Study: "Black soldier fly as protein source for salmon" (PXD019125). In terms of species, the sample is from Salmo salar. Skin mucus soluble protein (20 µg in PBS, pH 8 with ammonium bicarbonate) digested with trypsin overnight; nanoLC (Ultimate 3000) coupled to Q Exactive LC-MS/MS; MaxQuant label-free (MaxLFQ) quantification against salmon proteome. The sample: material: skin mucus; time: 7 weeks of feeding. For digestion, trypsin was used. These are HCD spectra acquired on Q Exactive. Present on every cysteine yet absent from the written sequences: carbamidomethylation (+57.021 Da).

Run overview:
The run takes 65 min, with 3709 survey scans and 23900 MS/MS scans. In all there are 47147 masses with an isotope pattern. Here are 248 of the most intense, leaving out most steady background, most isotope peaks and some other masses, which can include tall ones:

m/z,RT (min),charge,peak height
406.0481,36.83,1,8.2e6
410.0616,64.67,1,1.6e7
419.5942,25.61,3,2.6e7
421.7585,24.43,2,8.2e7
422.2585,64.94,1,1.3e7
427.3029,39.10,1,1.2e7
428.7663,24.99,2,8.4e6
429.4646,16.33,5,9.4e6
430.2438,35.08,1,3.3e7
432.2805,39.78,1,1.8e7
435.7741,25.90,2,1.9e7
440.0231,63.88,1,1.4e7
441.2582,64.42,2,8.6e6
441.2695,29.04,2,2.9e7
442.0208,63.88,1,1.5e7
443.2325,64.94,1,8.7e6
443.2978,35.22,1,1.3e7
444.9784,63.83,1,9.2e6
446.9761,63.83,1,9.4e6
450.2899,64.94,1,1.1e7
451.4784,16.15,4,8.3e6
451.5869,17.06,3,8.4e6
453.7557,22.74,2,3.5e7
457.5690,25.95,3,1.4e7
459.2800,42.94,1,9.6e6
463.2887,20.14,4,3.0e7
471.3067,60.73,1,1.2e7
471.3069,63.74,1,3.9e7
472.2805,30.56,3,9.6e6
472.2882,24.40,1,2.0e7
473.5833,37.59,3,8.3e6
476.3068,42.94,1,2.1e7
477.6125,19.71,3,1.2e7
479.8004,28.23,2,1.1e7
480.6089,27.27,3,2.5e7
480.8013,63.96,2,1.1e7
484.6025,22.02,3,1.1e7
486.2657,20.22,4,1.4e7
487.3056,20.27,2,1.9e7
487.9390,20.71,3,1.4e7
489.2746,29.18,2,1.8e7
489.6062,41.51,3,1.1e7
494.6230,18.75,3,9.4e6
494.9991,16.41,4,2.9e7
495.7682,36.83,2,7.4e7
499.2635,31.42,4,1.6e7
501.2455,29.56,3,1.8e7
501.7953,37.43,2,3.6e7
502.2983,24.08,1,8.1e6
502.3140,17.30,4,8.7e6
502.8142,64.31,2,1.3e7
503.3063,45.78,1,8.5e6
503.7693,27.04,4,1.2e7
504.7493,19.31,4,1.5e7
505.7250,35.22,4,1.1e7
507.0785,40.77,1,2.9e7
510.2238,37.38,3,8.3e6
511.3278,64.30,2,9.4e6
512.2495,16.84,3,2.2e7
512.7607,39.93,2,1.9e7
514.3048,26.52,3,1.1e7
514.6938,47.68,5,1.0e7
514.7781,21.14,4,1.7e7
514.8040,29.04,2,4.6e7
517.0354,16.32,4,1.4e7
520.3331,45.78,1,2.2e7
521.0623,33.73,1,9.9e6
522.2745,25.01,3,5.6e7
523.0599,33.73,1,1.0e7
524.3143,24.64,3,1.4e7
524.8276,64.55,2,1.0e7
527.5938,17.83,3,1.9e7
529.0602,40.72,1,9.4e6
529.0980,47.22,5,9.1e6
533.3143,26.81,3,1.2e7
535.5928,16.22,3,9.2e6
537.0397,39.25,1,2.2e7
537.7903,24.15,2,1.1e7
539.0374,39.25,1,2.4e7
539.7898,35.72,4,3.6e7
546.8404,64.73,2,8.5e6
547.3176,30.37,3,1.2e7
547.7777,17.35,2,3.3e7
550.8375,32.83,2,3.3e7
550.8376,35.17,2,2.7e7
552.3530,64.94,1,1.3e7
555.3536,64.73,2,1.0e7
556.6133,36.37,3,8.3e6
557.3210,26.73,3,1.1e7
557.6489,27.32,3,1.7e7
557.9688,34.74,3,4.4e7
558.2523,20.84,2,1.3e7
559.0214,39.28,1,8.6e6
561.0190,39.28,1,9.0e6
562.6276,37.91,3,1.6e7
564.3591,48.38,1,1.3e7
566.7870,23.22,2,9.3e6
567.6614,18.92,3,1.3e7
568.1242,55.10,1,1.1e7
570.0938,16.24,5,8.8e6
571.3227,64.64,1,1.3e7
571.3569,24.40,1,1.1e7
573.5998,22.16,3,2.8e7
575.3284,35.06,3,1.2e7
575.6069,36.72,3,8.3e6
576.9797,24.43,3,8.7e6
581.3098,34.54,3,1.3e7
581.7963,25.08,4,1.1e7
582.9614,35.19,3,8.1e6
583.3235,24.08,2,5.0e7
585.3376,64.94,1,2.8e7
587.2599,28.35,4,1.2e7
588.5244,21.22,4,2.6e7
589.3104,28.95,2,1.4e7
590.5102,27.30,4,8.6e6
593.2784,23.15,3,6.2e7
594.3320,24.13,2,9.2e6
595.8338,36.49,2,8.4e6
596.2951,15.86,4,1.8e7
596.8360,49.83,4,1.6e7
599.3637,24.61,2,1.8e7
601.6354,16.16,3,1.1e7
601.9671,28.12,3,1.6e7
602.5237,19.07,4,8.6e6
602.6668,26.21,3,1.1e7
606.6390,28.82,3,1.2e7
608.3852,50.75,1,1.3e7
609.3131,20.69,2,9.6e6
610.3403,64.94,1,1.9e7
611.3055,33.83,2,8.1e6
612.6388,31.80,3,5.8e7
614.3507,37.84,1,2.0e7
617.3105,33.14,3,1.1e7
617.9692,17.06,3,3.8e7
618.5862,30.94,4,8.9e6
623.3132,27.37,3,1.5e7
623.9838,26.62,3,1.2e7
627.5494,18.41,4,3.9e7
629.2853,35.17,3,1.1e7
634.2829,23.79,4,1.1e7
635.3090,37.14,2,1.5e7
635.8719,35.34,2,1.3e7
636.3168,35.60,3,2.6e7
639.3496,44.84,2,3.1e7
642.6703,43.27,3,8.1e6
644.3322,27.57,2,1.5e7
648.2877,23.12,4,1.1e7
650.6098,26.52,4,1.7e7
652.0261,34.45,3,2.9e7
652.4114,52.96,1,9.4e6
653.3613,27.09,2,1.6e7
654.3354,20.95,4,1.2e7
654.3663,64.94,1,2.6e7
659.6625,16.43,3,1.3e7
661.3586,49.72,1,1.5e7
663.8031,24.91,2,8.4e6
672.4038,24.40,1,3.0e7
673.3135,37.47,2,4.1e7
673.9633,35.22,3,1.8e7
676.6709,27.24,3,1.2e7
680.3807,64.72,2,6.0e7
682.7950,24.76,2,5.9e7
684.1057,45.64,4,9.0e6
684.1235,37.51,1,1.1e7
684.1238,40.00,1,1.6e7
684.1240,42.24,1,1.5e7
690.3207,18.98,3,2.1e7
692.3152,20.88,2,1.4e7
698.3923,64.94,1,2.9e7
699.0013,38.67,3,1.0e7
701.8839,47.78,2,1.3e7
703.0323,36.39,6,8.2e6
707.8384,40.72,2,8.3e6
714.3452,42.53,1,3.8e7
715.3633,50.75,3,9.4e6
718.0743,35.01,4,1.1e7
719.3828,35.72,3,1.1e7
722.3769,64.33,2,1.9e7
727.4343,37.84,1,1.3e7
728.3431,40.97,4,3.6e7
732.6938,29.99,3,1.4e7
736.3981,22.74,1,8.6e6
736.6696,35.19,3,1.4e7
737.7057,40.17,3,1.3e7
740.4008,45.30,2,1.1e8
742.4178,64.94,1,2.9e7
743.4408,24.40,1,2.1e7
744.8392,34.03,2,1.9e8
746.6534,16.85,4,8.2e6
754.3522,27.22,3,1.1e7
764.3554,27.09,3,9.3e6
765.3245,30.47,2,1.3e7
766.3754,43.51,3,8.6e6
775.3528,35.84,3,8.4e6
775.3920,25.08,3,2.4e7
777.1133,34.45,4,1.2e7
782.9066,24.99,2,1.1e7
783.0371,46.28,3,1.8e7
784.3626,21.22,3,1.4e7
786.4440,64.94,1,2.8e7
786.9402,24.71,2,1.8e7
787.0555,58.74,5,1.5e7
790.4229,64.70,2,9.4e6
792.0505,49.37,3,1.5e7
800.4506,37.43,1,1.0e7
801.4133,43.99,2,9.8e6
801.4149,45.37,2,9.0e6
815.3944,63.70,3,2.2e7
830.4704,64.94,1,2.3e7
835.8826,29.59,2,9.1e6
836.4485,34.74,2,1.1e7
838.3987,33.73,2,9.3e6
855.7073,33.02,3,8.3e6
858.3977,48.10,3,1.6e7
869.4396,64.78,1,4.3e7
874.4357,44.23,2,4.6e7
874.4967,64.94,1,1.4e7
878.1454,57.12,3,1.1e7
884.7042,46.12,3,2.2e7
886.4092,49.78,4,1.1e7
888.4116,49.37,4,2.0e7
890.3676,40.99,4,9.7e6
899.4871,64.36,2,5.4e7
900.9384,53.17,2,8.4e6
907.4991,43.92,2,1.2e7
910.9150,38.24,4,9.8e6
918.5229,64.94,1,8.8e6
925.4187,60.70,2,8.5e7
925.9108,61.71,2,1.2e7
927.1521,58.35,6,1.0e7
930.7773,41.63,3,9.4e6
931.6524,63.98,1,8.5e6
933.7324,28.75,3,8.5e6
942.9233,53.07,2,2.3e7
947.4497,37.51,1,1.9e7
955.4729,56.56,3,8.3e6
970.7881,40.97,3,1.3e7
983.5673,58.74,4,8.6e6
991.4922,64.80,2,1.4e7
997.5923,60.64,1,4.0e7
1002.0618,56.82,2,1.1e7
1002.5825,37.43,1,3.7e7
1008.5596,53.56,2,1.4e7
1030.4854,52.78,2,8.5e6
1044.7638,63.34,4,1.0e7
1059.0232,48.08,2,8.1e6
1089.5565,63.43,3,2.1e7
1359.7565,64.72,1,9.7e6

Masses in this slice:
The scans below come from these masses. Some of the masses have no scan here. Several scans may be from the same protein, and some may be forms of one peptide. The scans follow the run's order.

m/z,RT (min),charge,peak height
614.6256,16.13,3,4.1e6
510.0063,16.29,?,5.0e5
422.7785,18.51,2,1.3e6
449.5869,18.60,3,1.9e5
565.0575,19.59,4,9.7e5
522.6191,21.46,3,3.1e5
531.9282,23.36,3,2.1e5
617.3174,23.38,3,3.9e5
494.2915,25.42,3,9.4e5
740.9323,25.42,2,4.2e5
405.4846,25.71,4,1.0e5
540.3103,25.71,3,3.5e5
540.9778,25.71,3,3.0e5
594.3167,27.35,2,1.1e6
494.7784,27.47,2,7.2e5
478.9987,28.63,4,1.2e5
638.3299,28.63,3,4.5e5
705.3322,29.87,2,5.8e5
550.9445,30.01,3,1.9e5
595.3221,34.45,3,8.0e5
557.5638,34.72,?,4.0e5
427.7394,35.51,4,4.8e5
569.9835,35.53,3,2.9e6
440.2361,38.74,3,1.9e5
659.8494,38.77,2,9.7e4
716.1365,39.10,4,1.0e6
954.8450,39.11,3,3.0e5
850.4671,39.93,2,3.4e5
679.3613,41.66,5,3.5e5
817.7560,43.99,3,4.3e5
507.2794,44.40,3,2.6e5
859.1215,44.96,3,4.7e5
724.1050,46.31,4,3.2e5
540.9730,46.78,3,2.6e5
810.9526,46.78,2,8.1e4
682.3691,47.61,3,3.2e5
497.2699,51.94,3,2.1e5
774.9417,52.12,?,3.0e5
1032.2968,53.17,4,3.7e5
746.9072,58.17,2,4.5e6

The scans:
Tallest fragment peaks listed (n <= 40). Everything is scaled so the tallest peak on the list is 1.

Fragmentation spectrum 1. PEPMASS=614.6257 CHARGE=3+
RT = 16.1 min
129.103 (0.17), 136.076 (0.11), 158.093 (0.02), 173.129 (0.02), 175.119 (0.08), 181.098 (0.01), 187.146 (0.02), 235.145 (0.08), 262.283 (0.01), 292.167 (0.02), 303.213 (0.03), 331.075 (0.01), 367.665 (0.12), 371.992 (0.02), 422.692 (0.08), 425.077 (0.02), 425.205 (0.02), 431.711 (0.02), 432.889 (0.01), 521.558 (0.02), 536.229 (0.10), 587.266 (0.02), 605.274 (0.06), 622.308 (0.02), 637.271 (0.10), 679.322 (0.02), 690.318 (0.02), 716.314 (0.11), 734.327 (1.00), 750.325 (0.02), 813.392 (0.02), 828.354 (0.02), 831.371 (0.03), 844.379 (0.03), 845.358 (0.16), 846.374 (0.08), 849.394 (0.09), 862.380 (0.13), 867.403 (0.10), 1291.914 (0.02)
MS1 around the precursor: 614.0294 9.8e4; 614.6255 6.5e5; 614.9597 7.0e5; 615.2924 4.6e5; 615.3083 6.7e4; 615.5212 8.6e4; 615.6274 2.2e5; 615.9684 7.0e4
Ion assignments: 175.119 y1, 536.229 y4, 637.271 y5, 734.327 y6, 367.665 y6++, 862.380 y7, 622.308 b5, 679.322 b6, 867.403 b8, 158.093 y1-NH3, 716.314 y6-H2O, 844.379 y7-H2O, 845.358 y7-NH3, 422.692 y7-H2O++, 605.274 b5-NH3, 849.394 b8-H2O, 425.205 b8-H2O++, 235.145 a2, 292.167 internal YK, 136.076 imm Y
ID: VYKACGSTIQPTCNSR, probability 0.99
From: LOW QUALITY PROTEIN: intestinal mucin-like protein (LOC106561817, A0ABM3CDH0)

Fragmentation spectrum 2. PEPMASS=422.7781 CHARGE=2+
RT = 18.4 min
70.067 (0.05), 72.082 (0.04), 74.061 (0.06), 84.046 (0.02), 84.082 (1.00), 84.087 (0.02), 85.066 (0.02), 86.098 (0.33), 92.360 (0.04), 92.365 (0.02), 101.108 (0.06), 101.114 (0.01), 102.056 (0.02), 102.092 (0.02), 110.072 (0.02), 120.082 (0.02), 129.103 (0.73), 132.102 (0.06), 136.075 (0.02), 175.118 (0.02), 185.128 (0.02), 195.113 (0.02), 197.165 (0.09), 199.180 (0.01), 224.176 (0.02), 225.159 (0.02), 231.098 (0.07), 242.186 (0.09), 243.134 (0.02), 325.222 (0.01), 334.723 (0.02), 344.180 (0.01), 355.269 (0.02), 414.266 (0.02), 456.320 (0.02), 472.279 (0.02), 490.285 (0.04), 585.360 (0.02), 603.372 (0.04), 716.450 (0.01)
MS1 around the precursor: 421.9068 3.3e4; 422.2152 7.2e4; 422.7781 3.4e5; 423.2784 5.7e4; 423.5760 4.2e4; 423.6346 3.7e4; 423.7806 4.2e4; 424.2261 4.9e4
Ion assignments: 132.102 y1, 490.285 y4, 603.372 y5, 716.450 y6, 242.186 b2, 355.269 b3, 243.134 y2-H2O, 344.180 y3-H2O, 472.279 y4-H2O, 585.360 y5-H2O, 224.176 b2-H2O, 225.159 b2-NH3, 101.108 a1, 414.266 p-NH3++, 456.320 internal LLKT, 84.046 imm E-H2O, 84.082 imm K-NH3, 86.098 imm L/I, 102.056 imm E
ID: KLLKTEL, probability 0.85
From: Anterior gradient protein 2 homolog (AGR2, B5X5B5)

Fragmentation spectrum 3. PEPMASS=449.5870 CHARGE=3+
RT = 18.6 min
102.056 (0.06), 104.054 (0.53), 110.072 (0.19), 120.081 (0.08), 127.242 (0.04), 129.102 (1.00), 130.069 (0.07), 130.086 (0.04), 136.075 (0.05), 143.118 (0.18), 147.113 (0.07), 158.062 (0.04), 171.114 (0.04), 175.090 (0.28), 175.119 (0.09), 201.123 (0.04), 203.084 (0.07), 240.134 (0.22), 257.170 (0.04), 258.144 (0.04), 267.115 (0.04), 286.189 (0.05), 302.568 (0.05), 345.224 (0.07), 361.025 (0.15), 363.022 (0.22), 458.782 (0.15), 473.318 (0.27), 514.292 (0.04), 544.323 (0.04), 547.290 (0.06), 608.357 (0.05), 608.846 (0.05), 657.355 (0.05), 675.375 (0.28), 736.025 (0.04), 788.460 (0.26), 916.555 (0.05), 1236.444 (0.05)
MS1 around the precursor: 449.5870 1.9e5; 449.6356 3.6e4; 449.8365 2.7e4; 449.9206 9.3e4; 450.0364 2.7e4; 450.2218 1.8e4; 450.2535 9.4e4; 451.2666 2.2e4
Ion assignments: 147.113 y1, 473.318 y4, 675.375 y6, 788.460 y7, 916.555 y8, 458.782 y8++, 608.357 y11++, 203.084 b2, 129.102 y1-H2O, 130.086 y1-NH3, 286.189 y2-NH3, 514.292 y9-H2O++, 175.090 a2, 143.118 internal AV-CO, 171.114 internal AV, 201.123 internal LS, 240.134 internal EK-H2O, 258.144 internal EK, 102.056 imm E, 104.054 imm M
ID: MAVEKLSDGIRK, probability 0.99
From: Transaldolase (LOC106587773, A0ABM3E089)

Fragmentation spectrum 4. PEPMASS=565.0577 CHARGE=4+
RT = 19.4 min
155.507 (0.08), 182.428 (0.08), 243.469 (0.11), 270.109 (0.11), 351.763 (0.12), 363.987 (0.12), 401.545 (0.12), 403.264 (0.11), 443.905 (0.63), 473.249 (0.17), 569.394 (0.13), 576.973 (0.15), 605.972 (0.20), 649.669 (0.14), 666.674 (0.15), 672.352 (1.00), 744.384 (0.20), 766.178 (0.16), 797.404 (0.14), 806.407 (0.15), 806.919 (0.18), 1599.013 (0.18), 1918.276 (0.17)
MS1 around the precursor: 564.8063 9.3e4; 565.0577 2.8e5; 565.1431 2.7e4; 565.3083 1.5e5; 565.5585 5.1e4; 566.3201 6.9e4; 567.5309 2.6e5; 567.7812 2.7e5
Ion assignments: -
ID: no peptide assigned

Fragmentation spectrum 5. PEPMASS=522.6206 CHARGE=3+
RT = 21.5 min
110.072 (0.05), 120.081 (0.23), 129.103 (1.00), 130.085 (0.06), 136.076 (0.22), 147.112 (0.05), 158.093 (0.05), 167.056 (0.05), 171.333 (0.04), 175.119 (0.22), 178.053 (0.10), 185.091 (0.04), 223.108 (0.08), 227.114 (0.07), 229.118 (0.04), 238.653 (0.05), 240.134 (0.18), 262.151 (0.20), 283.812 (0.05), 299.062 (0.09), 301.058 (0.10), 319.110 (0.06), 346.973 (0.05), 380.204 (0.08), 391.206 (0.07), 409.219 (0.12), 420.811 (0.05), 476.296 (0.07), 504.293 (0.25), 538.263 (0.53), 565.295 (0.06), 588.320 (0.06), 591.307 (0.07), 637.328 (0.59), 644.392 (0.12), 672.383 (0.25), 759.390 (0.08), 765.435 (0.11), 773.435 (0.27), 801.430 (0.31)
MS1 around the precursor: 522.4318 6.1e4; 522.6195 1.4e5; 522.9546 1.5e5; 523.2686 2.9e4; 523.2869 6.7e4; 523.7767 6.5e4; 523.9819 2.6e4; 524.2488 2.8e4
Ion assignments: 175.119 y1, 409.219 y3, 538.263 y4, 637.328 y5, 765.435 y6, 588.320 y10++, 391.206 b3, 504.293 b4, 672.383 b6, 801.430 b7, 158.093 y1-NH3, 227.114 b2-NH3, 476.296 a4, 644.392 a6, 773.435 a7, 229.118 internal VE, 120.081 imm F, 136.076 imm Y
ID: SRFLPAEKVEYAR, probability 0.99
From: Apolipoprotein D (LOC106590494, A0A1S3QAT7)

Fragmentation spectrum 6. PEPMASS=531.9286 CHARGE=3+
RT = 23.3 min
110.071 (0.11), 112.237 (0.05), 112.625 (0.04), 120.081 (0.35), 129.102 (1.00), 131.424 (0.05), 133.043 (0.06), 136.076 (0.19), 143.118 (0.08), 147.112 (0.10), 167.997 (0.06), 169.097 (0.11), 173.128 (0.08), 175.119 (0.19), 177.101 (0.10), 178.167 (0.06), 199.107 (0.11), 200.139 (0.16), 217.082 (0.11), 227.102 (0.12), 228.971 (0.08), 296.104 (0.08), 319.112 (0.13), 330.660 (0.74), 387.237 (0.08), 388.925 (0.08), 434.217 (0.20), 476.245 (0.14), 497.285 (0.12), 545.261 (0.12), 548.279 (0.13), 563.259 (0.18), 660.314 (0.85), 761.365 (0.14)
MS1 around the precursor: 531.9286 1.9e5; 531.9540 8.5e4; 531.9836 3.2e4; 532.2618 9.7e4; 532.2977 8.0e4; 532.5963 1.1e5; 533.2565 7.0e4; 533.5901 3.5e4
Ion assignments: 175.119 y1, 434.217 y3, 563.259 y4, 660.314 y5, 330.660 y5++, 761.365 y6, 548.279 b6, 169.097 b2-NH3, 199.107 internal TP, 217.082 internal DT, 227.102 internal PE, 120.081 imm F
ID: GKGFSAVADTPEMQR, probability 0.90
From: LIM and SH3 domain protein 1 (LOC106607249, A0A1S3S575)

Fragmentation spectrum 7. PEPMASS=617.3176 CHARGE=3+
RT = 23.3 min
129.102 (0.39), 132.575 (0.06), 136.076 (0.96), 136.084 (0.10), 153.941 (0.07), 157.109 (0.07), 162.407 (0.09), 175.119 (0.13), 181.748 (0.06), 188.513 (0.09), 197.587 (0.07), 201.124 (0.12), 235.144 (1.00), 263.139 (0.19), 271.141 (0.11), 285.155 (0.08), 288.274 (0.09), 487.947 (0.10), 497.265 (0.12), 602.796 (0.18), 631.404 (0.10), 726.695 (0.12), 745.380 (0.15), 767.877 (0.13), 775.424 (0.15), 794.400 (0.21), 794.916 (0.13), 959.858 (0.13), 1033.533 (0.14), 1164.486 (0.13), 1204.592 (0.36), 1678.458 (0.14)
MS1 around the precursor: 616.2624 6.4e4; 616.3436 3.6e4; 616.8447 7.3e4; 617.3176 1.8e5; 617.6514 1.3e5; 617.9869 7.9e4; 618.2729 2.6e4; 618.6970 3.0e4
Ion assignments: 175.119 y1, 775.424 y6, 1033.533 y9, 1204.592 y11, 602.796 y11++, 794.400 y15++, 263.139 b2, 157.109 y1-H2O, 235.144 a2, 271.141 internal VGN, 285.155 internal GNL, 136.076 imm Y
ID: VYVGNLGNSGNKTELER, probability 0.90
From: Serine/arginine-rich splicing factor 3 (LOC106583545, A0A1S3P701)

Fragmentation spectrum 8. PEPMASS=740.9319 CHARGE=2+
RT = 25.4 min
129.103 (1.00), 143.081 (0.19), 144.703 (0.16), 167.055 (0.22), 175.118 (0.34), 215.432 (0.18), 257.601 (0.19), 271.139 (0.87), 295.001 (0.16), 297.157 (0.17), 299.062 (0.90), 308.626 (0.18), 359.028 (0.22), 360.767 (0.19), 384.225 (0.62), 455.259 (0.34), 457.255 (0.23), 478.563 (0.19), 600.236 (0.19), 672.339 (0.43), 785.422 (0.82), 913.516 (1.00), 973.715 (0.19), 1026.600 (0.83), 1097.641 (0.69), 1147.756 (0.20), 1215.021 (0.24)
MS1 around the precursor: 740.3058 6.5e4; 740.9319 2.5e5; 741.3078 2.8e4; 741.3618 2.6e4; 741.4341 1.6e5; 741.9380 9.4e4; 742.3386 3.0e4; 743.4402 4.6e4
Ion assignments: 175.118 y1, 457.255 y4, 672.339 y6, 785.422 y7, 913.516 y8, 1026.600 y9, 1097.641 y10, 143.081 b2, 271.139 b3, 384.225 b4, 455.259 b5
ID: AAQLAIKITNPNAR, probability 0.99
From: 60S ribosomal protein L32 (rpl32, B5DG97)

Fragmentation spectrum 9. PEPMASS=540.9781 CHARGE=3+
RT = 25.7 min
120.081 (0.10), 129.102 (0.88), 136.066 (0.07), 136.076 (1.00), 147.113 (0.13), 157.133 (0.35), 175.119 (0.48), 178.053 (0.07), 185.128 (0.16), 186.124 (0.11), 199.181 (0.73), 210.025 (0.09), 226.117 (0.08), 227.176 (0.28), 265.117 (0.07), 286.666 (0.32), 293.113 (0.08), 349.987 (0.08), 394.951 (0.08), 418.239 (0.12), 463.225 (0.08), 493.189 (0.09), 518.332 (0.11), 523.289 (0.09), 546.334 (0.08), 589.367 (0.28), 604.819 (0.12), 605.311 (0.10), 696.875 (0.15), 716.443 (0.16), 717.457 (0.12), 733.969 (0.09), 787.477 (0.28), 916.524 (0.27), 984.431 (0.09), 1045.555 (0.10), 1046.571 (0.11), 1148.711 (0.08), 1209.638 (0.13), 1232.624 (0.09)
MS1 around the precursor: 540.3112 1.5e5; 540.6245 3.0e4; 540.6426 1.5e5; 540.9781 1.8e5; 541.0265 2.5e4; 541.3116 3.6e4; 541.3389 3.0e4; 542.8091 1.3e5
Ion assignments: 175.119 y1, 418.239 y3, 546.334 y4, 716.443 y6, 787.477 y7, 916.524 y8, 1045.555 y9, 523.289 y9++, 604.819 y10++, 696.875 y12++, 227.176 b2, 199.181 a2, 157.133 internal IA-CO, 185.128 internal IA, 265.117 internal YE-CO, 293.113 internal YE, 136.076 imm Y
ID: IIALYEEAGIKKDR isolated at M+2, probability 0.99
From: Transaldolase (LOC106587773, A0ABM3E089)

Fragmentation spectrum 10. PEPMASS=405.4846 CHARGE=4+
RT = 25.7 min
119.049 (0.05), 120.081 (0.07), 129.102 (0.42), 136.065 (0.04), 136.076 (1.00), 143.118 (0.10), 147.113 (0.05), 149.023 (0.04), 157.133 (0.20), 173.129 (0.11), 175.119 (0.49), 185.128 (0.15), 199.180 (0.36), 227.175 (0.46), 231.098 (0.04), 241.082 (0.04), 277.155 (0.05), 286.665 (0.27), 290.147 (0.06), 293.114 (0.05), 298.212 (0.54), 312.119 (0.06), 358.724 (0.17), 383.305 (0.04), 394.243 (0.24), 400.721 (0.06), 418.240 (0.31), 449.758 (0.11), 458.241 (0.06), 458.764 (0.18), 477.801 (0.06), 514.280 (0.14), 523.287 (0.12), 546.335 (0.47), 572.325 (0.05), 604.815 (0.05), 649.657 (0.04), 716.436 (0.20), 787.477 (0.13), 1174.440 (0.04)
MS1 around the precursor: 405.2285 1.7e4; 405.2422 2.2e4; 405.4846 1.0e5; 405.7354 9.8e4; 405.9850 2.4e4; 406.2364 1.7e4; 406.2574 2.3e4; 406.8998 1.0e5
Ion assignments: 175.119 y1, 290.147 y2, 418.240 y3, 546.335 y4, 716.436 y6, 358.724 y6++, 787.477 y7, 394.243 y7++, 458.764 y8++, 523.287 y9++, 604.815 y10++, 227.175 b2, 298.212 b3, 449.758 y8-H2O++, 514.280 y9-H2O++, 199.180 a2, 157.133 internal IA-CO, 185.128 internal IA, 277.155 internal LY, 293.114 internal YE, 136.076 imm Y
ID: IIALYEEAGIKKDR, probability 0.99
From: Transaldolase (LOC106587773, A0ABM3E089)

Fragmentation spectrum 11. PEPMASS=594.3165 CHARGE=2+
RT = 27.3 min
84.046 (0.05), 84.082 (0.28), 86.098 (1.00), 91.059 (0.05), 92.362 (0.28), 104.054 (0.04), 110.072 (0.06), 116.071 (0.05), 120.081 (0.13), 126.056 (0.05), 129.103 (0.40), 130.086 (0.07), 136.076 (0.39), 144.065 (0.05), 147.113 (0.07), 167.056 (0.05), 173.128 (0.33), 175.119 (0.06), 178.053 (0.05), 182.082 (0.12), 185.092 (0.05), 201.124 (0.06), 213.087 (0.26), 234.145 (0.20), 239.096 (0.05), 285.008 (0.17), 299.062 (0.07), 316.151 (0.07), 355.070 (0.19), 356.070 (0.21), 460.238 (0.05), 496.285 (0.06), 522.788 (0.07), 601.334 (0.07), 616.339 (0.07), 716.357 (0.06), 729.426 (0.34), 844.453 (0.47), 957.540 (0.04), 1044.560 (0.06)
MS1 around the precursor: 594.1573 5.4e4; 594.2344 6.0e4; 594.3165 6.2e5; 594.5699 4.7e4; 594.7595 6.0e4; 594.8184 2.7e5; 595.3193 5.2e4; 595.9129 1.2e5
Ion assignments: 147.113 y1, 234.145 y2, 460.238 y4, 616.339 y5, 729.426 y6, 844.453 y7, 957.540 y8, 1044.560 y9, 522.788 y9++, 144.065 b1, 129.103 y1-H2O, 130.086 y1-NH3, 213.087 b2-H2O, 116.071 a1, 173.128 internal SI-CO, 201.124 internal SI, 316.151 internal SID, 496.285 internal IRPE, 84.046 imm E-H2O, 84.082 imm K-NH3, 86.098 imm L/I
ID: [Acetyl]-TSIDIRPESK, probability 0.99
From: Proteasome activator complex subunit 1 (psme1, A0A1S3NIG0)

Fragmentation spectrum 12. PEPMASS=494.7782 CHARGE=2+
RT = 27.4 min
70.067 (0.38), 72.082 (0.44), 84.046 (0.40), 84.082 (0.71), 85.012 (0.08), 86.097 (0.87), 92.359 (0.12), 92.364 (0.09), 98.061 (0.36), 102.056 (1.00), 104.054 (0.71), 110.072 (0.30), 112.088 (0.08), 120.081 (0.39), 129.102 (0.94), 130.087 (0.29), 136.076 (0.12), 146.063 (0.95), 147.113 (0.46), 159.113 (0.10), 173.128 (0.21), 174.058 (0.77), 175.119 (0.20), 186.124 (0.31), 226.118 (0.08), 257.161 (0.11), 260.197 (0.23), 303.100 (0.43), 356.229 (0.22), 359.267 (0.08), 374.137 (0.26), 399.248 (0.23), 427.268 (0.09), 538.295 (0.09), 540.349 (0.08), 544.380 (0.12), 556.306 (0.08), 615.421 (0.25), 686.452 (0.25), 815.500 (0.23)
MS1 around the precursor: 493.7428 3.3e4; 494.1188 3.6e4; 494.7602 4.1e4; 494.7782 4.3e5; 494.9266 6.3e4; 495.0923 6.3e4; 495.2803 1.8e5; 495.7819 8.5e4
Ion assignments: 147.113 y1, 260.197 y2, 359.267 y3, 544.380 y5, 615.421 y6, 686.452 y7, 815.500 y8, 174.058 b1, 303.100 b2, 374.137 b3, 129.102 y1-H2O, 130.087 y1-NH3, 399.248 y8-H2O++, 146.063 a1, 186.124 internal GK, 257.161 internal AGK, 356.229 internal AGKV, 72.082 imm V, 84.046 imm E-H2O, 84.082 imm K-NH3, 86.097 imm L/I, 102.056 imm E, 104.054 imm M
ID: [Acetyl]-MEAAGKVIK, probability 0.99
From: S-(hydroxymethyl)glutathione dehydrogenase (ADHX, B5XA77)

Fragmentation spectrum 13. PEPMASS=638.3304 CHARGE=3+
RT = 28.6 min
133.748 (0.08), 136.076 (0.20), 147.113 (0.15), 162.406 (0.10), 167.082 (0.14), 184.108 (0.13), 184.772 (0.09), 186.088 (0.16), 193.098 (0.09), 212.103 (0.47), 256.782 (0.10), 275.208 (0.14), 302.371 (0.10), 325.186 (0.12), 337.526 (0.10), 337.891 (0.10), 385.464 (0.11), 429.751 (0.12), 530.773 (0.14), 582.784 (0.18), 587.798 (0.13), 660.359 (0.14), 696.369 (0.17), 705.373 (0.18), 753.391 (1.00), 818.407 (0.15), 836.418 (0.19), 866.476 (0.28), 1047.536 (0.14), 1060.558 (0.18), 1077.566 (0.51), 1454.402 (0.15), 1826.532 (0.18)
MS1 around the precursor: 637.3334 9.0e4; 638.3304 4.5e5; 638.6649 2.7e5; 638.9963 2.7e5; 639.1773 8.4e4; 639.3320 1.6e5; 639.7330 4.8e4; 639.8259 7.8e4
Ion assignments: 147.113 y1, 275.208 y2, 696.369 y6, 753.391 y7, 866.476 y8, 1077.566 y10, 705.373 b6, 836.418 b7, 530.773 y10-NH3++, 818.407 b7-H2O, 184.108 internal PN-CO, 186.088 internal GQ, 212.103 internal PN, 325.186 internal PNI, 136.076 imm Y
ID: FKGQMLMPNIGYGSNKK, probability 0.90
From: 60S ribosomal protein L32 (rpl32, B5DG97)

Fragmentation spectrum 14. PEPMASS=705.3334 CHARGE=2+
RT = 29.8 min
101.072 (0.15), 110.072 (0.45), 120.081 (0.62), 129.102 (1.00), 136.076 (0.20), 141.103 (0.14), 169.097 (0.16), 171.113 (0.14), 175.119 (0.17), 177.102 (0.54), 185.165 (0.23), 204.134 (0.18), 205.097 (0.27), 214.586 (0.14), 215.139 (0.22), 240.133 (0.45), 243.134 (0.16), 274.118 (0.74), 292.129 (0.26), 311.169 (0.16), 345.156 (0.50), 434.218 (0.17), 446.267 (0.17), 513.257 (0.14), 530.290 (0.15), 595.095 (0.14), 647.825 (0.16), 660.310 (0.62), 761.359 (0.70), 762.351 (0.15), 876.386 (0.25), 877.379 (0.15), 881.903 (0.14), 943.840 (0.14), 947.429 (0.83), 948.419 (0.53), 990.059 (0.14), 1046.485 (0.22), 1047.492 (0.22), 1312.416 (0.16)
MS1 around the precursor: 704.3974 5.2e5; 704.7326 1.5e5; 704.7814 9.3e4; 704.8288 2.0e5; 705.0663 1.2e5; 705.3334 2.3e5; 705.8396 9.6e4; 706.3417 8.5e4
Ion assignments: 175.119 y1, 434.218 y3, 660.310 y5, 761.359 y6, 876.386 y7, 947.429 y8, 1046.485 y9, 205.097 b2, 292.129 b3, 274.118 b3-H2O, 345.156 b4-H2O, 177.102 a2, 171.113 internal AV, 101.072 imm Q, 120.081 imm F, 1047.492 y9 13C
ID: GFSAVADTPEMQR isolated at M+1, probability 0.99
From: LIM and SH3 domain protein 1 (LOC106607249, A0A1S3S575)

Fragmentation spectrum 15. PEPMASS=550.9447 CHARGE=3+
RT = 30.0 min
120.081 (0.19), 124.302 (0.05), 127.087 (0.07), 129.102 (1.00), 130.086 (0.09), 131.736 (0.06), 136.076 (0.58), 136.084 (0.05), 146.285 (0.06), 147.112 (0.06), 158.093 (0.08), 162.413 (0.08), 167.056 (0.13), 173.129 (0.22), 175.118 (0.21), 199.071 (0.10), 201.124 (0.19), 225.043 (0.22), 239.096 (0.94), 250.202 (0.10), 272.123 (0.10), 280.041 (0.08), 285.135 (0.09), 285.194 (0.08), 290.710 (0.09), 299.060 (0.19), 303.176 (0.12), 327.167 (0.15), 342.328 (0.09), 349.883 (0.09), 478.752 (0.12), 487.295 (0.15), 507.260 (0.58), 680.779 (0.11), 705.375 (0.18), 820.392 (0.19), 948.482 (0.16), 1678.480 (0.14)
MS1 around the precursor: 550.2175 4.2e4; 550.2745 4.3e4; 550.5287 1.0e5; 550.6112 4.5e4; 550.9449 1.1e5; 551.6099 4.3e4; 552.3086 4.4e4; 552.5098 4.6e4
Ion assignments: 175.118 y1, 303.176 y2, 487.295 y4, 705.375 y6, 820.392 y7, 948.482 y8, 158.093 y1-NH3, 199.071 b2-H2O
ID: ESGVDLTKDSMALQR isolated at M+1, probability 0.90
From: Stress-70 protein, mitochondrial (LOC106604950, A0A1S3RTF3)

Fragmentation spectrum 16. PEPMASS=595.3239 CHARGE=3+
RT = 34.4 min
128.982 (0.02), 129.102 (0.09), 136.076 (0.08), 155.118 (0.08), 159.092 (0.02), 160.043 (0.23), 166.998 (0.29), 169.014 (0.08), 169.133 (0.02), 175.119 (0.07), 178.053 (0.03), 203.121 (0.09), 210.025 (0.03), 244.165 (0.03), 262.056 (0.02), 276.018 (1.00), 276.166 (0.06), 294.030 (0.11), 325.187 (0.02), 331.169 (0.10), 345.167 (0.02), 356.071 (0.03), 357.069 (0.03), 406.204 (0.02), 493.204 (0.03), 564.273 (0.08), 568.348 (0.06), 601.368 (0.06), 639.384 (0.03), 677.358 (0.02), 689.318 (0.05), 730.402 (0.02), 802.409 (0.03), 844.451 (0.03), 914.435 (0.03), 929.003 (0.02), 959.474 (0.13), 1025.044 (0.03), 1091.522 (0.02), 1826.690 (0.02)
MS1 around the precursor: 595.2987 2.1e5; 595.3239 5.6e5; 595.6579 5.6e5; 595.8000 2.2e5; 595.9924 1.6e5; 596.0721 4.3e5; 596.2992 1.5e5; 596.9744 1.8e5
Ion assignments: 175.119 y1, 689.318 b6, 345.167 b6++, 802.409 b7, 677.358 b13++
ID: KCLESALAVVPANQQR, probability 0.25
From: Ectonucleoside triphosphate diphosphohydrolase 8 (LOC106583547, A0A1S3P6U6), if the peptide is right

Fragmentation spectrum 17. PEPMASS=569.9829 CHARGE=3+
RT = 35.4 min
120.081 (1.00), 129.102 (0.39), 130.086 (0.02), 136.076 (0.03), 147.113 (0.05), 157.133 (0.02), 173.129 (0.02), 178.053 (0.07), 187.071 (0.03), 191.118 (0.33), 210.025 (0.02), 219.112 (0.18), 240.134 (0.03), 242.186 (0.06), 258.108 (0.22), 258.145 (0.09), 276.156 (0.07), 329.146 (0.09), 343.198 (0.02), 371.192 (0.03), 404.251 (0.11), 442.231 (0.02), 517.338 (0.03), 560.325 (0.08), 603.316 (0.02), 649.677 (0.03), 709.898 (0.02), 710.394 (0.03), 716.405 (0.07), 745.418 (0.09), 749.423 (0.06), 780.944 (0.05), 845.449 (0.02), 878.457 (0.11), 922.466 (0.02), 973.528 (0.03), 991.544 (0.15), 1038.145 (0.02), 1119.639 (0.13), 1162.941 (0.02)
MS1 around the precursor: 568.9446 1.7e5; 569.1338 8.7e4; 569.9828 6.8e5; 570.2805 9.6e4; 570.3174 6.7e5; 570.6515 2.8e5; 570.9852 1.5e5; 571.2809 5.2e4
Ion assignments: 147.113 y1, 276.156 y2, 404.251 y3, 517.338 y4, 749.423 y6, 878.457 y7, 991.544 y8, 1119.639 y9, 560.325 y9++, 709.898 y12++, 745.418 y13++, 780.944 y14++, 219.112 b2, 129.102 y1-H2O, 130.086 y1-NH3, 258.145 y2-H2O, 973.528 y8-H2O, 191.118 a2, 187.071 internal AD, 242.186 internal IK, 258.108 internal AAD, 329.146 internal AADA, 371.192 internal ADAI, 120.081 imm F, 710.394 y12++ 13C
ID: FAADAIKLETMIKEK, probability 0.99
From: Transaldolase (LOC106587773, A0ABM3E089)

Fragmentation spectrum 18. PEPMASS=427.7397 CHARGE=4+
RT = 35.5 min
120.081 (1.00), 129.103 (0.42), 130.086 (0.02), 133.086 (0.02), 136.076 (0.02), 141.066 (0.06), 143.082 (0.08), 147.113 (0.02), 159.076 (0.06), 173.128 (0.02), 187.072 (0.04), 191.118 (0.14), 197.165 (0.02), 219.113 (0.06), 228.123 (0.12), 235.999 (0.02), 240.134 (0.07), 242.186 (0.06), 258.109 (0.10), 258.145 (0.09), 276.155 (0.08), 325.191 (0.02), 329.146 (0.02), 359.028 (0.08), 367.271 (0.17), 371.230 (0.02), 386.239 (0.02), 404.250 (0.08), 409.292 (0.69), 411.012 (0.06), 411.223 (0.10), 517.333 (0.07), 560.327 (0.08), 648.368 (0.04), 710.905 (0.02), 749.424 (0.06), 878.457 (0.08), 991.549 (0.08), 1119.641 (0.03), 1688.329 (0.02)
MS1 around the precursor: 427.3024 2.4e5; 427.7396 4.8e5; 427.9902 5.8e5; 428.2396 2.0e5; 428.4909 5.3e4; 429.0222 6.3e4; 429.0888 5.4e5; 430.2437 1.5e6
The same neutral mass as scan 17, in a different charge state and at about the same time. Recurring here: that scan's y2, y3, y4, y6, y7, y8, y9 and y9++.
Ion assignments: 147.113 y1, 276.155 y2, 404.250 y3, 517.333 y4, 648.368 y5, 749.424 y6, 878.457 y7, 991.549 y8, 1119.641 y9, 560.327 y9++, 219.113 b2, 129.103 y1-H2O, 130.086 y1-NH3, 258.145 y2-H2O, 386.239 y3-H2O, 191.118 a2, 143.082 internal AA, 159.076 internal AD-CO, 187.072 internal AD, 242.186 internal IK, 258.109 internal AAD, 329.146 internal AADA, 371.230 internal KLE, 120.081 imm F
ID: FAADAIKLETMIKEK, probability 0.99
From: Transaldolase (LOC106587773, A0ABM3E089)

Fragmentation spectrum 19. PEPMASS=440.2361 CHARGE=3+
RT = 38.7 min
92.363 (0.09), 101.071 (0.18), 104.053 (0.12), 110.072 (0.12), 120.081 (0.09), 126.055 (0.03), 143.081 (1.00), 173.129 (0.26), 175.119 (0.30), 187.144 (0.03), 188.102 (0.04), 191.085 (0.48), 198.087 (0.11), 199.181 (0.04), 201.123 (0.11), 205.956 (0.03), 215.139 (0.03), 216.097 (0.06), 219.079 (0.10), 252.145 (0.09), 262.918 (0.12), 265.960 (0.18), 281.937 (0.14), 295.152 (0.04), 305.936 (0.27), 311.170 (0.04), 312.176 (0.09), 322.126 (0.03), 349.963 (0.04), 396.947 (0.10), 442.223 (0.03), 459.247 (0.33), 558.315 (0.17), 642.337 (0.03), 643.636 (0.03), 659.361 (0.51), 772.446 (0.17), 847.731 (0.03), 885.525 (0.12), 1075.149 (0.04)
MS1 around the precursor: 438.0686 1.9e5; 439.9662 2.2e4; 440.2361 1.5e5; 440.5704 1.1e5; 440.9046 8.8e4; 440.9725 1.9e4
Ion assignments: 175.119 y1, 312.176 y2, 459.247 y3, 558.315 y4, 659.361 y5, 772.446 y6, 885.525 y7, 219.079 b2, 295.152 y2-NH3, 442.223 y3-NH3, 191.085 a2, 173.129 internal SL-CO, 187.144 internal IT-CO, 188.102 internal QS-CO, 198.087 internal QS-H2O, 201.123 internal SL, 215.139 internal IT, 216.097 internal QS, 101.071 imm Q, 104.053 imm M, 110.072 imm H, 120.081 imm F
ID: SMQSLITVFHR, probability 0.99
From: Protein S100 (LOC106606015, A0ABM3EUZ1)

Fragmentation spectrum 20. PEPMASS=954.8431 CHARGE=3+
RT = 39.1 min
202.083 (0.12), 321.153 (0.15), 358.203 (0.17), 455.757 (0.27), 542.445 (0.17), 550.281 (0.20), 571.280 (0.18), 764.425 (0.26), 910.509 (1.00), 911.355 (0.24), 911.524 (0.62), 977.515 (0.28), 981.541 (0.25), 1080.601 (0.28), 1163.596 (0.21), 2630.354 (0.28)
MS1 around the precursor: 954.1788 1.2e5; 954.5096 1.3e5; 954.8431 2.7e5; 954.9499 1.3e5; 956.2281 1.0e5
Ion assignments: 910.509 y8, 455.757 y8++, 981.541 y9, 1080.601 y10, 571.280 y5-NH3
ID: AAVAWEAGKPLSIEEVEVAPPKANEVR isolated at M+2, probability 0.60
From: S-(hydroxymethyl)glutathione dehydrogenase (ADHX, B5XA77), if the peptide is right

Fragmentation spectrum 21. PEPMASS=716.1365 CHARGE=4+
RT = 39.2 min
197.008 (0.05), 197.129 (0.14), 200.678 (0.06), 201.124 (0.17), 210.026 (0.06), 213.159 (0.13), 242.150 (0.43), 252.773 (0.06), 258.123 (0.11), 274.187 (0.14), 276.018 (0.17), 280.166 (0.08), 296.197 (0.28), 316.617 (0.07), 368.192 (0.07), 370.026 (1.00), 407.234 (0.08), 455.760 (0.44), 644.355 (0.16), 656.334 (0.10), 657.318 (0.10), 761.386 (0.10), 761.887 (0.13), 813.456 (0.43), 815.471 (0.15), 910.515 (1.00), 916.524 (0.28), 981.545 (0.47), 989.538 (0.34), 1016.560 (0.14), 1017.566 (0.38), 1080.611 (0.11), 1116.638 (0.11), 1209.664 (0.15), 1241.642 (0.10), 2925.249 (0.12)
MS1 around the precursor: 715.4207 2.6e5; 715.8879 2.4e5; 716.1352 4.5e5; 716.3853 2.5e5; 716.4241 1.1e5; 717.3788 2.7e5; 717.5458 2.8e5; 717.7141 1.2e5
Ion assignments: 274.187 y2, 813.456 y7, 407.234 y7++, 910.515 y8, 455.760 y8++, 981.545 y9, 1080.611 y10, 1209.664 y11, 242.150 b3, 201.124 internal LS, 258.123 internal AW
ID: AAVAWEAGKPLSIEEVEVAPPKANEVR isolated at M+1, probability 0.90
From: S-(hydroxymethyl)glutathione dehydrogenase (ADHX, B5XA77)

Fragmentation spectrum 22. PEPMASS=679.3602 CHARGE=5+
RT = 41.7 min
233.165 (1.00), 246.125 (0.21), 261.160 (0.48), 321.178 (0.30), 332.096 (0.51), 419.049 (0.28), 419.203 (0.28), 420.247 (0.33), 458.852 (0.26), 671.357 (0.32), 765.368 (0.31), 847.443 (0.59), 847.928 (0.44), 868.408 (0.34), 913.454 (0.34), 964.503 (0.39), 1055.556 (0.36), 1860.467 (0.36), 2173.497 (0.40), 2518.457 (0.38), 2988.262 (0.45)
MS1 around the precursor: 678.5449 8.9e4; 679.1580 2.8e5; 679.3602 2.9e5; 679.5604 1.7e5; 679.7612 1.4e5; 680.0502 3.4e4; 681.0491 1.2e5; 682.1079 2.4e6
Ion assignments: 321.178 y3, 420.247 y4, 671.357 y6, 1055.556 y10, 847.443 y16++, 261.160 b2, 233.165 a2
ID: FLVHNIKELEVLMMSNKTHAAEIAHNVSSK isolated at M+2, probability 0.45; alternatively FLVHNIKELEVLMMSN[Deamidated]KTHAAEIAHNVSSK isolated at M+1, probability 0.10; alternatively FLVHNVKELEVLM[Oxidation]MSNKTHAAEIAHNVSSK, probability 0.05
From: 60S ribosomal protein L32 (rpl32, B5DG97), if the peptide is right

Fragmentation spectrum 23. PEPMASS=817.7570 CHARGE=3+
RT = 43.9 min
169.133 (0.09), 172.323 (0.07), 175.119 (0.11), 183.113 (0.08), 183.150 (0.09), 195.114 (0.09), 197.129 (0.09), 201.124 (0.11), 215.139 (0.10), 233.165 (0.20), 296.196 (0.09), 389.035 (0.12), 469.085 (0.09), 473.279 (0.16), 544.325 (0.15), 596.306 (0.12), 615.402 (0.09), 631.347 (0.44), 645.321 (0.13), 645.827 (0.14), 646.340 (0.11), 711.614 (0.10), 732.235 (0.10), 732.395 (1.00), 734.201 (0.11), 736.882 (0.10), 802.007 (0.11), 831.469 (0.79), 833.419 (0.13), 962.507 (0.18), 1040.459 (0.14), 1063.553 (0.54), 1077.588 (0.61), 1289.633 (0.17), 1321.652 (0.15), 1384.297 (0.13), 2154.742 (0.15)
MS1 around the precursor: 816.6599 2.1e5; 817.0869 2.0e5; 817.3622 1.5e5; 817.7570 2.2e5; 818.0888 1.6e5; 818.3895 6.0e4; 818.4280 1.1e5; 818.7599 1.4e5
Ion assignments: 175.119 y1, 473.279 y4, 544.325 y5, 631.347 y6, 732.395 y7, 831.469 y8, 962.507 y9, 1063.553 y10, 1289.633 b13, 645.321 b13++, 183.113 internal VT-H2O, 197.129 internal LT-H2O, 201.124 internal VT, 215.139 internal LT, 645.827 b13++ 13C
ID: LGPLTAKDSGDYAVTMVTSAAVQR, probability 0.90
From: Carcinoembryonic antigen-related cell adhesion molecule 2 (LOC106588419, A0A1S3Q065)

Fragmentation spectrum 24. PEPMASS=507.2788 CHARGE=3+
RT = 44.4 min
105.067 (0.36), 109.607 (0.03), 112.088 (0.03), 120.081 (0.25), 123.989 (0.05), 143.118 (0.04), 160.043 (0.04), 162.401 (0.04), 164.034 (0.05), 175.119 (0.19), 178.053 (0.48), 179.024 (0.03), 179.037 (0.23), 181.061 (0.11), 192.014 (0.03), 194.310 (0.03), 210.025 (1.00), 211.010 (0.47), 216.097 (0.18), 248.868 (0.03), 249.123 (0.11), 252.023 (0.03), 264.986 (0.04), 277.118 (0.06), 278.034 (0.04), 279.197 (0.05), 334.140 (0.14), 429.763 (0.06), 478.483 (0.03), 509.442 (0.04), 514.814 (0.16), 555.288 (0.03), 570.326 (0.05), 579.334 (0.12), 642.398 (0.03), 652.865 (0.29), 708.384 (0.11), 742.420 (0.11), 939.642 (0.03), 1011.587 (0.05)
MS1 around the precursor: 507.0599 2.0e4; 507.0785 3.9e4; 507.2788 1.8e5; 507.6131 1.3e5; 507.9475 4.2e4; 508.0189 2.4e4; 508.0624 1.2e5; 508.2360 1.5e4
Ion assignments: 175.119 y1, 279.197 y4++, 429.763 y7++, 514.814 y9++, 579.334 y10++, 652.865 y11++, 216.097 b2, 742.420 y6-NH3, 1011.587 y9-NH3, 570.326 y10-H2O++, 708.384 y12-NH3++, 334.140 internal FEG, 112.088 imm R-NH3, 120.081 imm F
ID: SQFEGIVSDLIRR, probability 0.99
From: Stress-70 protein, mitochondrial (LOC106604950, A0A1S3RTF3)

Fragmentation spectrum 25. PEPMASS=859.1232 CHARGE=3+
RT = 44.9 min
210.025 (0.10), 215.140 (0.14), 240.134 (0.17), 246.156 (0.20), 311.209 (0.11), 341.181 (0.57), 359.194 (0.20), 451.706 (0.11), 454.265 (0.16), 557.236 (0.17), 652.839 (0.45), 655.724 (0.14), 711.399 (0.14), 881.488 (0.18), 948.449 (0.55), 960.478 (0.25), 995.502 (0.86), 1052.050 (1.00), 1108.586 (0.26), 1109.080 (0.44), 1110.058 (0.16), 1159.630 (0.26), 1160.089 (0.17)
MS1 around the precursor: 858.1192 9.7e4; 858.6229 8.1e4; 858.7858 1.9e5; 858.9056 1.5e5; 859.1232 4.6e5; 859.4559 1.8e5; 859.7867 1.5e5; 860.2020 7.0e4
Ion assignments: 246.156 y2, 652.839 y11++, 995.502 y17++, 1052.050 y18++, 1108.586 y19++, 359.194 b4, 240.134 b3-H2O, 341.181 b4-H2O, 454.265 b5-H2O, 215.140 internal IT, 1109.080 y19++ 13C
ID: GSITIIAEEIKDNRVVNFEAEAR isolated at M+1, probability 0.60
From: Copine-3 (cpne3, A0A1S3NBR9), if the peptide is right

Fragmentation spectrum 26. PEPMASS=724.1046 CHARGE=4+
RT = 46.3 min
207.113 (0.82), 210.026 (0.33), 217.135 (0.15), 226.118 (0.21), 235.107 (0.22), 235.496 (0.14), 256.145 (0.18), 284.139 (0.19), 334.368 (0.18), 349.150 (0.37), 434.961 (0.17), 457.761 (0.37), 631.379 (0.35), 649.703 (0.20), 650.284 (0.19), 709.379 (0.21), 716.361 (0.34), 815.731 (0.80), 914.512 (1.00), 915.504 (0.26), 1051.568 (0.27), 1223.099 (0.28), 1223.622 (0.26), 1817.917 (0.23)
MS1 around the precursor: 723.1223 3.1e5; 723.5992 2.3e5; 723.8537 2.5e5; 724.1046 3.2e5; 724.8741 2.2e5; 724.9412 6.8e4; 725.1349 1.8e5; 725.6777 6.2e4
Ion assignments: 631.379 y5, 914.512 y7, 457.761 y7++, 1051.568 y8, 235.107 b2, 349.150 b3, 207.113 a2, 256.145 internal PW-CO, 284.139 internal PW
ID: YANVTTETDFDRLAQDHPWLLTER isolated at M+2, probability 0.60
From: ATP-citrate synthase (LOC106601015, A0A1S3R9A9), if the peptide is right

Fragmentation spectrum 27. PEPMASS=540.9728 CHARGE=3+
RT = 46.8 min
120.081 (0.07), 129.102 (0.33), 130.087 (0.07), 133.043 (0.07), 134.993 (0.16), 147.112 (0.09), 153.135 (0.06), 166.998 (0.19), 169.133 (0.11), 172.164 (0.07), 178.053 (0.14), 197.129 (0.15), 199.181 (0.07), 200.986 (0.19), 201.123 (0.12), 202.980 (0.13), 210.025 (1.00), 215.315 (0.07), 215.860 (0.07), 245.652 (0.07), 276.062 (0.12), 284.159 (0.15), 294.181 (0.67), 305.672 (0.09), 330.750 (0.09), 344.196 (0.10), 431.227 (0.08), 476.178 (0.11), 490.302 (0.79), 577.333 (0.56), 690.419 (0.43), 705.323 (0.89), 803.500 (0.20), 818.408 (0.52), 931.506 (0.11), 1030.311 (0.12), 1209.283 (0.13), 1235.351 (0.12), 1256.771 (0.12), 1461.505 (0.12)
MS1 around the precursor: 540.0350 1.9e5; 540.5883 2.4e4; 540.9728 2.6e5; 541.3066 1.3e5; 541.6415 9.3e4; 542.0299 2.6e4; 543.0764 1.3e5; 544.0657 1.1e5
Ion assignments: 147.112 y1, 294.181 y2, 197.129 y3++, 490.302 y4, 245.652 y4++, 577.333 y5, 690.419 y6, 803.500 y7, 705.323 b6, 818.408 b7, 129.102 y1-H2O, 130.087 y1-NH3, 201.123 internal SI, 276.062 internal CD, 284.159 internal SPV, 344.196 internal PVF, 431.227 internal SPVF, 476.178 internal SICD, 120.081 imm F, 133.043 imm C(cam)
ID: KTSICDIILSPVFK, probability 0.99
From: LOW QUALITY PROTEIN: intestinal mucin-like protein (LOC106561817, A0ABM3CDH0)

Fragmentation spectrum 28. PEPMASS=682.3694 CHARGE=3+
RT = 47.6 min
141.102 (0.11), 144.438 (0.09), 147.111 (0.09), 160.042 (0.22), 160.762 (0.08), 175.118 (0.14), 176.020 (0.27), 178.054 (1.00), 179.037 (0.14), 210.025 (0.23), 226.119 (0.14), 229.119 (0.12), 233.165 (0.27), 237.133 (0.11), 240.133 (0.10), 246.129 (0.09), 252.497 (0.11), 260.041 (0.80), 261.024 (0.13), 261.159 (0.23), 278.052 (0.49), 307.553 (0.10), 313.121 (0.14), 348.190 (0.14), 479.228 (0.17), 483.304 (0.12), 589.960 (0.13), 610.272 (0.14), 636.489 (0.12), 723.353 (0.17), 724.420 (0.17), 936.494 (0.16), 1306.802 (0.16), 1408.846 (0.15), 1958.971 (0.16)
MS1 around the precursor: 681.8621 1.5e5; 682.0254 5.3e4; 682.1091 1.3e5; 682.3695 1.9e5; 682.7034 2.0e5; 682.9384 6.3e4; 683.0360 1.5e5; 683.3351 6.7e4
Ion assignments: 147.111 y1, 348.190 y3, 479.228 y4, 610.272 y5, 723.353 y6, 261.159 b2, 724.420 b6, 233.165 a2
ID: FLVHNIKELEVLMMSNK, probability 0.90
From: 60S ribosomal protein L32 (rpl32, B5DG97)

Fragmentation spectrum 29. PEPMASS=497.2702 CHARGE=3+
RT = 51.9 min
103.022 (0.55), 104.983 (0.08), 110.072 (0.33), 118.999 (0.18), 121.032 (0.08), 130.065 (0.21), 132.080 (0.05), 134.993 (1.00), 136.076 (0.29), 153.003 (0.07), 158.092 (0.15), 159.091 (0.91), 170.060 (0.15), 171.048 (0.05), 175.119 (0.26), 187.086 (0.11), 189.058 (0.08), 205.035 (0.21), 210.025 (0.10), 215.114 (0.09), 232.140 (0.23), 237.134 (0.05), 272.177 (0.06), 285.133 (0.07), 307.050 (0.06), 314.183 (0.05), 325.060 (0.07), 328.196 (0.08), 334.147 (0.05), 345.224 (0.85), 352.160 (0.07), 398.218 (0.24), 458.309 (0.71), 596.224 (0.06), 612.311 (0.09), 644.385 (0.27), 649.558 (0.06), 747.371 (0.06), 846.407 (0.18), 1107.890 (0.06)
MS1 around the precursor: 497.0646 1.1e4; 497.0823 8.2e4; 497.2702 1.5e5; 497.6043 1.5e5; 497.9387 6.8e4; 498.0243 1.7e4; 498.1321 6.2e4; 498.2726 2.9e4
Ion assignments: 175.119 y1, 232.140 y2, 345.224 y3, 458.309 y4, 644.385 y5, 398.218 b3, 612.311 b5, 846.407 b7, 158.092 y1-NH3, 215.114 y2-NH3, 328.196 y3-NH3, 314.183 y5-NH3++, 237.134 internal HV, 285.133 internal FH, 352.160 internal HVD, 110.072 imm H, 136.076 imm Y, 159.091 imm W
ID: IFHVDYAWILGR, probability 0.99
From: Apolipoprotein D (LOC106590494, A0A1S3QAT7)

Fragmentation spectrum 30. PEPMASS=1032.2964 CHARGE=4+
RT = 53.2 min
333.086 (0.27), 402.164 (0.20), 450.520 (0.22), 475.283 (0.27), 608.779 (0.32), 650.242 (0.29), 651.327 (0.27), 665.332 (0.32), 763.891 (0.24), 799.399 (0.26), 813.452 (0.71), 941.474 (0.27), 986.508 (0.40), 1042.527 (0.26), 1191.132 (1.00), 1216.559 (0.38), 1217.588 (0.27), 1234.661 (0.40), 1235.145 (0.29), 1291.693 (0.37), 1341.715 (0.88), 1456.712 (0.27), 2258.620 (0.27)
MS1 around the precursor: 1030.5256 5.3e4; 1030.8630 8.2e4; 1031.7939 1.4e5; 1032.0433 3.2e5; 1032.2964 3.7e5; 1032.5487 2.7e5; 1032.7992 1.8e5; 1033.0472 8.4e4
Ion assignments: 475.283 y4, 1341.715 y12, 1191.132 y22++, 1234.661 y23++, 402.164 b4, 813.452 b8, 1216.559 b12, 608.779 b12++, 665.332 b13++, 763.891 b15-NH3++, 333.086 internal GCD
ID: NTGEVKALAGCDLLTISPSLLGELSKDHSTVTPMLTVQK isolated at M+2, probability 0.60
From: Transaldolase (LOC106587773, A0ABM3E089), if the peptide is right

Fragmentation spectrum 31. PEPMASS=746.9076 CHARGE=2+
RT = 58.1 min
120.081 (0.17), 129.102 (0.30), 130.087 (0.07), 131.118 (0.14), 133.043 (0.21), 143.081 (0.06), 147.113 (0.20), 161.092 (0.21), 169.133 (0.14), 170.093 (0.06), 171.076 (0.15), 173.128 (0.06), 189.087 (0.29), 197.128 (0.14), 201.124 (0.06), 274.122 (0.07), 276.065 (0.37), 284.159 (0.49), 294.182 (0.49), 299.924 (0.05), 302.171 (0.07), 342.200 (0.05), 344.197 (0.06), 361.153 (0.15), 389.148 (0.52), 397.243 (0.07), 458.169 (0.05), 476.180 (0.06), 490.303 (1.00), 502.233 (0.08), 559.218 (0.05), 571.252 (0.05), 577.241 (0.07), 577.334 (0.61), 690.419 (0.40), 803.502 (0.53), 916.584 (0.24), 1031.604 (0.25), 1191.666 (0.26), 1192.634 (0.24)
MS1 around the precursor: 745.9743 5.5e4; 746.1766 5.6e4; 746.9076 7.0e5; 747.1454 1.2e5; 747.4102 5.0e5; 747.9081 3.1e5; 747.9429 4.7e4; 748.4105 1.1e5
Compared with scan 27, this peptide measures about 128.10 Da lighter. Shared peaks include that scan's y1, y2, y4, y5, y6 and y7.
Ion assignments: 147.113 y1, 294.182 y2, 490.303 y4, 577.334 y5, 690.419 y6, 803.502 y7, 916.584 y8, 1031.604 y9, 189.087 b2, 302.171 b3, 129.102 y1-H2O, 130.087 y1-NH3, 171.076 b2-H2O, 284.159 b3-H2O, 559.218 b5-H2O, 161.092 a2, 169.133 internal PV-CO, 173.128 internal SI-CO, 197.128 internal PV, 201.124 internal SI, 274.122 internal IC, 276.065 internal CD, 342.200 internal DII, 344.197 internal PVF, 361.153 internal SIC, 389.148 internal ICD, 397.243 internal LSPV, 476.180 internal SICD, 502.233 internal ICDI, 120.081 imm F, 133.043 imm C(cam)
ID: TSICDIILSPVFK, probability 0.99
From: LOW QUALITY PROTEIN: intestinal mucin-like protein (LOC106561817, A0ABM3CDH0)

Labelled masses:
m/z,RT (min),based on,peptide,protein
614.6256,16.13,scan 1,VYKACGSTIQPTCNSR,LOW QUALITY PROTEIN: intestinal mucin-like protein (A0ABM3CDH0)
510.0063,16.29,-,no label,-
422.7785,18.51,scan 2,KLLKTEL,AGR2
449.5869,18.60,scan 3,MAVEKLSDGIRK,Transaldolase (A0ABM3E089)
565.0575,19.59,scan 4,no label,-
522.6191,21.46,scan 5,SRFLPAEKVEYAR,Apolipoprotein D (A0A1S3QAT7)
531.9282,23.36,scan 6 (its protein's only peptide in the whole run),GKGFSAVADTPEMQR,LIM and SH3 domain protein 1 (A0A1S3S575) (rests on one peptide)
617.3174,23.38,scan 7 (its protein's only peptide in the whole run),VYVGNLGNSGNKTELER,Serine/arginine-rich splicing factor 3 (A0A1S3P701) (rests on one peptide)
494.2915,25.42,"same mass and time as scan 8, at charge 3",AAQLAIKITNPNAR,rpl32
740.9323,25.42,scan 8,AAQLAIKITNPNAR,rpl32
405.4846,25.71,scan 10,IIALYEEAGIKKDR,Transaldolase (A0ABM3E089)
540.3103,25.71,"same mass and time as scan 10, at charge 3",IIALYEEAGIKKDR,Transaldolase (A0ABM3E089)
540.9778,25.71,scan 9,IIALYEEAGIKKDR isolated at M+2,Transaldolase (A0ABM3E089)
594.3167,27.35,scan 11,[Acetyl]-TSIDIRPESK,psme1
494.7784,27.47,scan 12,[Acetyl]-MEAAGKVIK,ADHX
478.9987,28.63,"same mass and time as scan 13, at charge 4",FKGQMLMPNIGYGSNKK,rpl32
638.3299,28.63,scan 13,FKGQMLMPNIGYGSNKK,rpl32
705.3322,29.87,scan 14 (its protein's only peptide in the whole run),GFSAVADTPEMQR isolated at M+1,LIM and SH3 domain protein 1 (A0A1S3S575) (rests on one peptide)
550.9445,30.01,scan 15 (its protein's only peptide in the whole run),ESGVDLTKDSMALQR isolated at M+1,"Stress-70 protein, mitochondrial (A0A1S3RTF3) (rests on one peptide)"
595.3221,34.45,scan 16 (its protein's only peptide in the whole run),KCLESALAVVPANQQR (only a guess),"Ectonucleoside triphosphate diphosphohydrolase 8 (A0A1S3P6U6), if the peptide is right (rests on one peptide)"
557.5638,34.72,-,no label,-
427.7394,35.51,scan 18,FAADAIKLETMIKEK,Transaldolase (A0ABM3E089)
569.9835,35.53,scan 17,FAADAIKLETMIKEK,Transaldolase (A0ABM3E089)
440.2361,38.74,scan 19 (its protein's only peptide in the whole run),SMQSLITVFHR,Protein S100 (A0ABM3EUZ1) (rests on one peptide)
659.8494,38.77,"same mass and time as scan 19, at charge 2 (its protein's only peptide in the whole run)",SMQSLITVFHR,Protein S100 (A0ABM3EUZ1) (rests on one peptide)
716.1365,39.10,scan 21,AAVAWEAGKPLSIEEVEVAPPKANEVR isolated at M+1,ADHX
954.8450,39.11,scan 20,AAVAWEAGKPLSIEEVEVAPPKANEVR isolated at M+2 (uncertain),"ADHX, if the peptide is right"
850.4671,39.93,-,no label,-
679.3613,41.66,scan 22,FLVHNIKELEVLMMSNKTHAAEIAHNVSSK isolated at M+2 (only a guess),"rpl32, if the peptide is right"
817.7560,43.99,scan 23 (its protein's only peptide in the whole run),LGPLTAKDSGDYAVTMVTSAAVQR,Carcinoembryonic antigen-related cell adhesion molecule 2 (A0A1S3Q065) (rests on one peptide)
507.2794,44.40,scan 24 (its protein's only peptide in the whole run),SQFEGIVSDLIRR,"Stress-70 protein, mitochondrial (A0A1S3RTF3) (rests on one peptide)"
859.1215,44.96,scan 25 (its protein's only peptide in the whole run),GSITIIAEEIKDNRVVNFEAEAR isolated at M+1 (uncertain),"cpne3, if the peptide is right (rests on one peptide)"
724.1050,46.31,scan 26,YANVTTETDFDRLAQDHPWLLTER isolated at M+2 (uncertain),"ATP-citrate synthase (A0A1S3R9A9), if the peptide is right"
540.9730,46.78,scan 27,KTSICDIILSPVFK,LOW QUALITY PROTEIN: intestinal mucin-like protein (A0ABM3CDH0)
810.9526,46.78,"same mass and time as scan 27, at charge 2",KTSICDIILSPVFK,LOW QUALITY PROTEIN: intestinal mucin-like protein (A0ABM3CDH0)
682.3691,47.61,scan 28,FLVHNIKELEVLMMSNK,rpl32
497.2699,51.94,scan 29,IFHVDYAWILGR,Apolipoprotein D (A0A1S3QAT7)
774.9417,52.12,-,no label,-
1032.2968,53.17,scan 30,NTGEVKALAGCDLLTISPSLLGELSKDHSTVTPMLTVQK isolated at M+2 (uncertain),"Transaldolase (A0ABM3E089), if the peptide is right"
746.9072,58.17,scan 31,TSICDIILSPVFK,LOW QUALITY PROTEIN: intestinal mucin-like protein (A0ABM3CDH0)

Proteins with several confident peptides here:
- Scans 1, 27 and 31: 3 peptides of LOW QUALITY PROTEIN: intestinal mucin-like protein (LOC106561817, A0ABM3CDH0). These scans cover residues 271-284 and 349-364 of its 722 residues.
- Scans 3, 9, 10, 17 and 18: 3 peptides of Transaldolase (LOC106587773, A0ABM3E089). These scans cover residues 126-139 and 304-330 of its 338 residues. Scan 30 may belong here too.
- Scans 5 and 29: 2 peptides of Apolipoprotein D (LOC106590494, A0A1S3QAT7). These scans cover residues 135-159 of its 181 residues.
- Scans 6 and 14: 2 peptides of LIM and SH3 domain protein 1 (LOC106607249, A0A1S3S575). These scans cover residues 95-109 of its 242 residues.
- Scans 8, 13 and 28: 3 peptides of 60S ribosomal protein L32 (rpl32, B5DG97). These scans cover residues 49-65, 77-93 and 115-128 of its 135 residues. Scan 22 may belong here too.
- Scans 12 and 21: 2 peptides of S-(hydroxymethyl)glutathione dehydrogenase (ADHX, B5XA77). These scans cover residues 1-9 and 12-38 of its 376 residues. Scan 20 may belong here too.
- Scans 15 and 24: 2 peptides of Stress-70 protein, mitochondrial (LOC106604950, A0A1S3RTF3). These scans cover residues 293-307 and 349-361 of its 683 residues.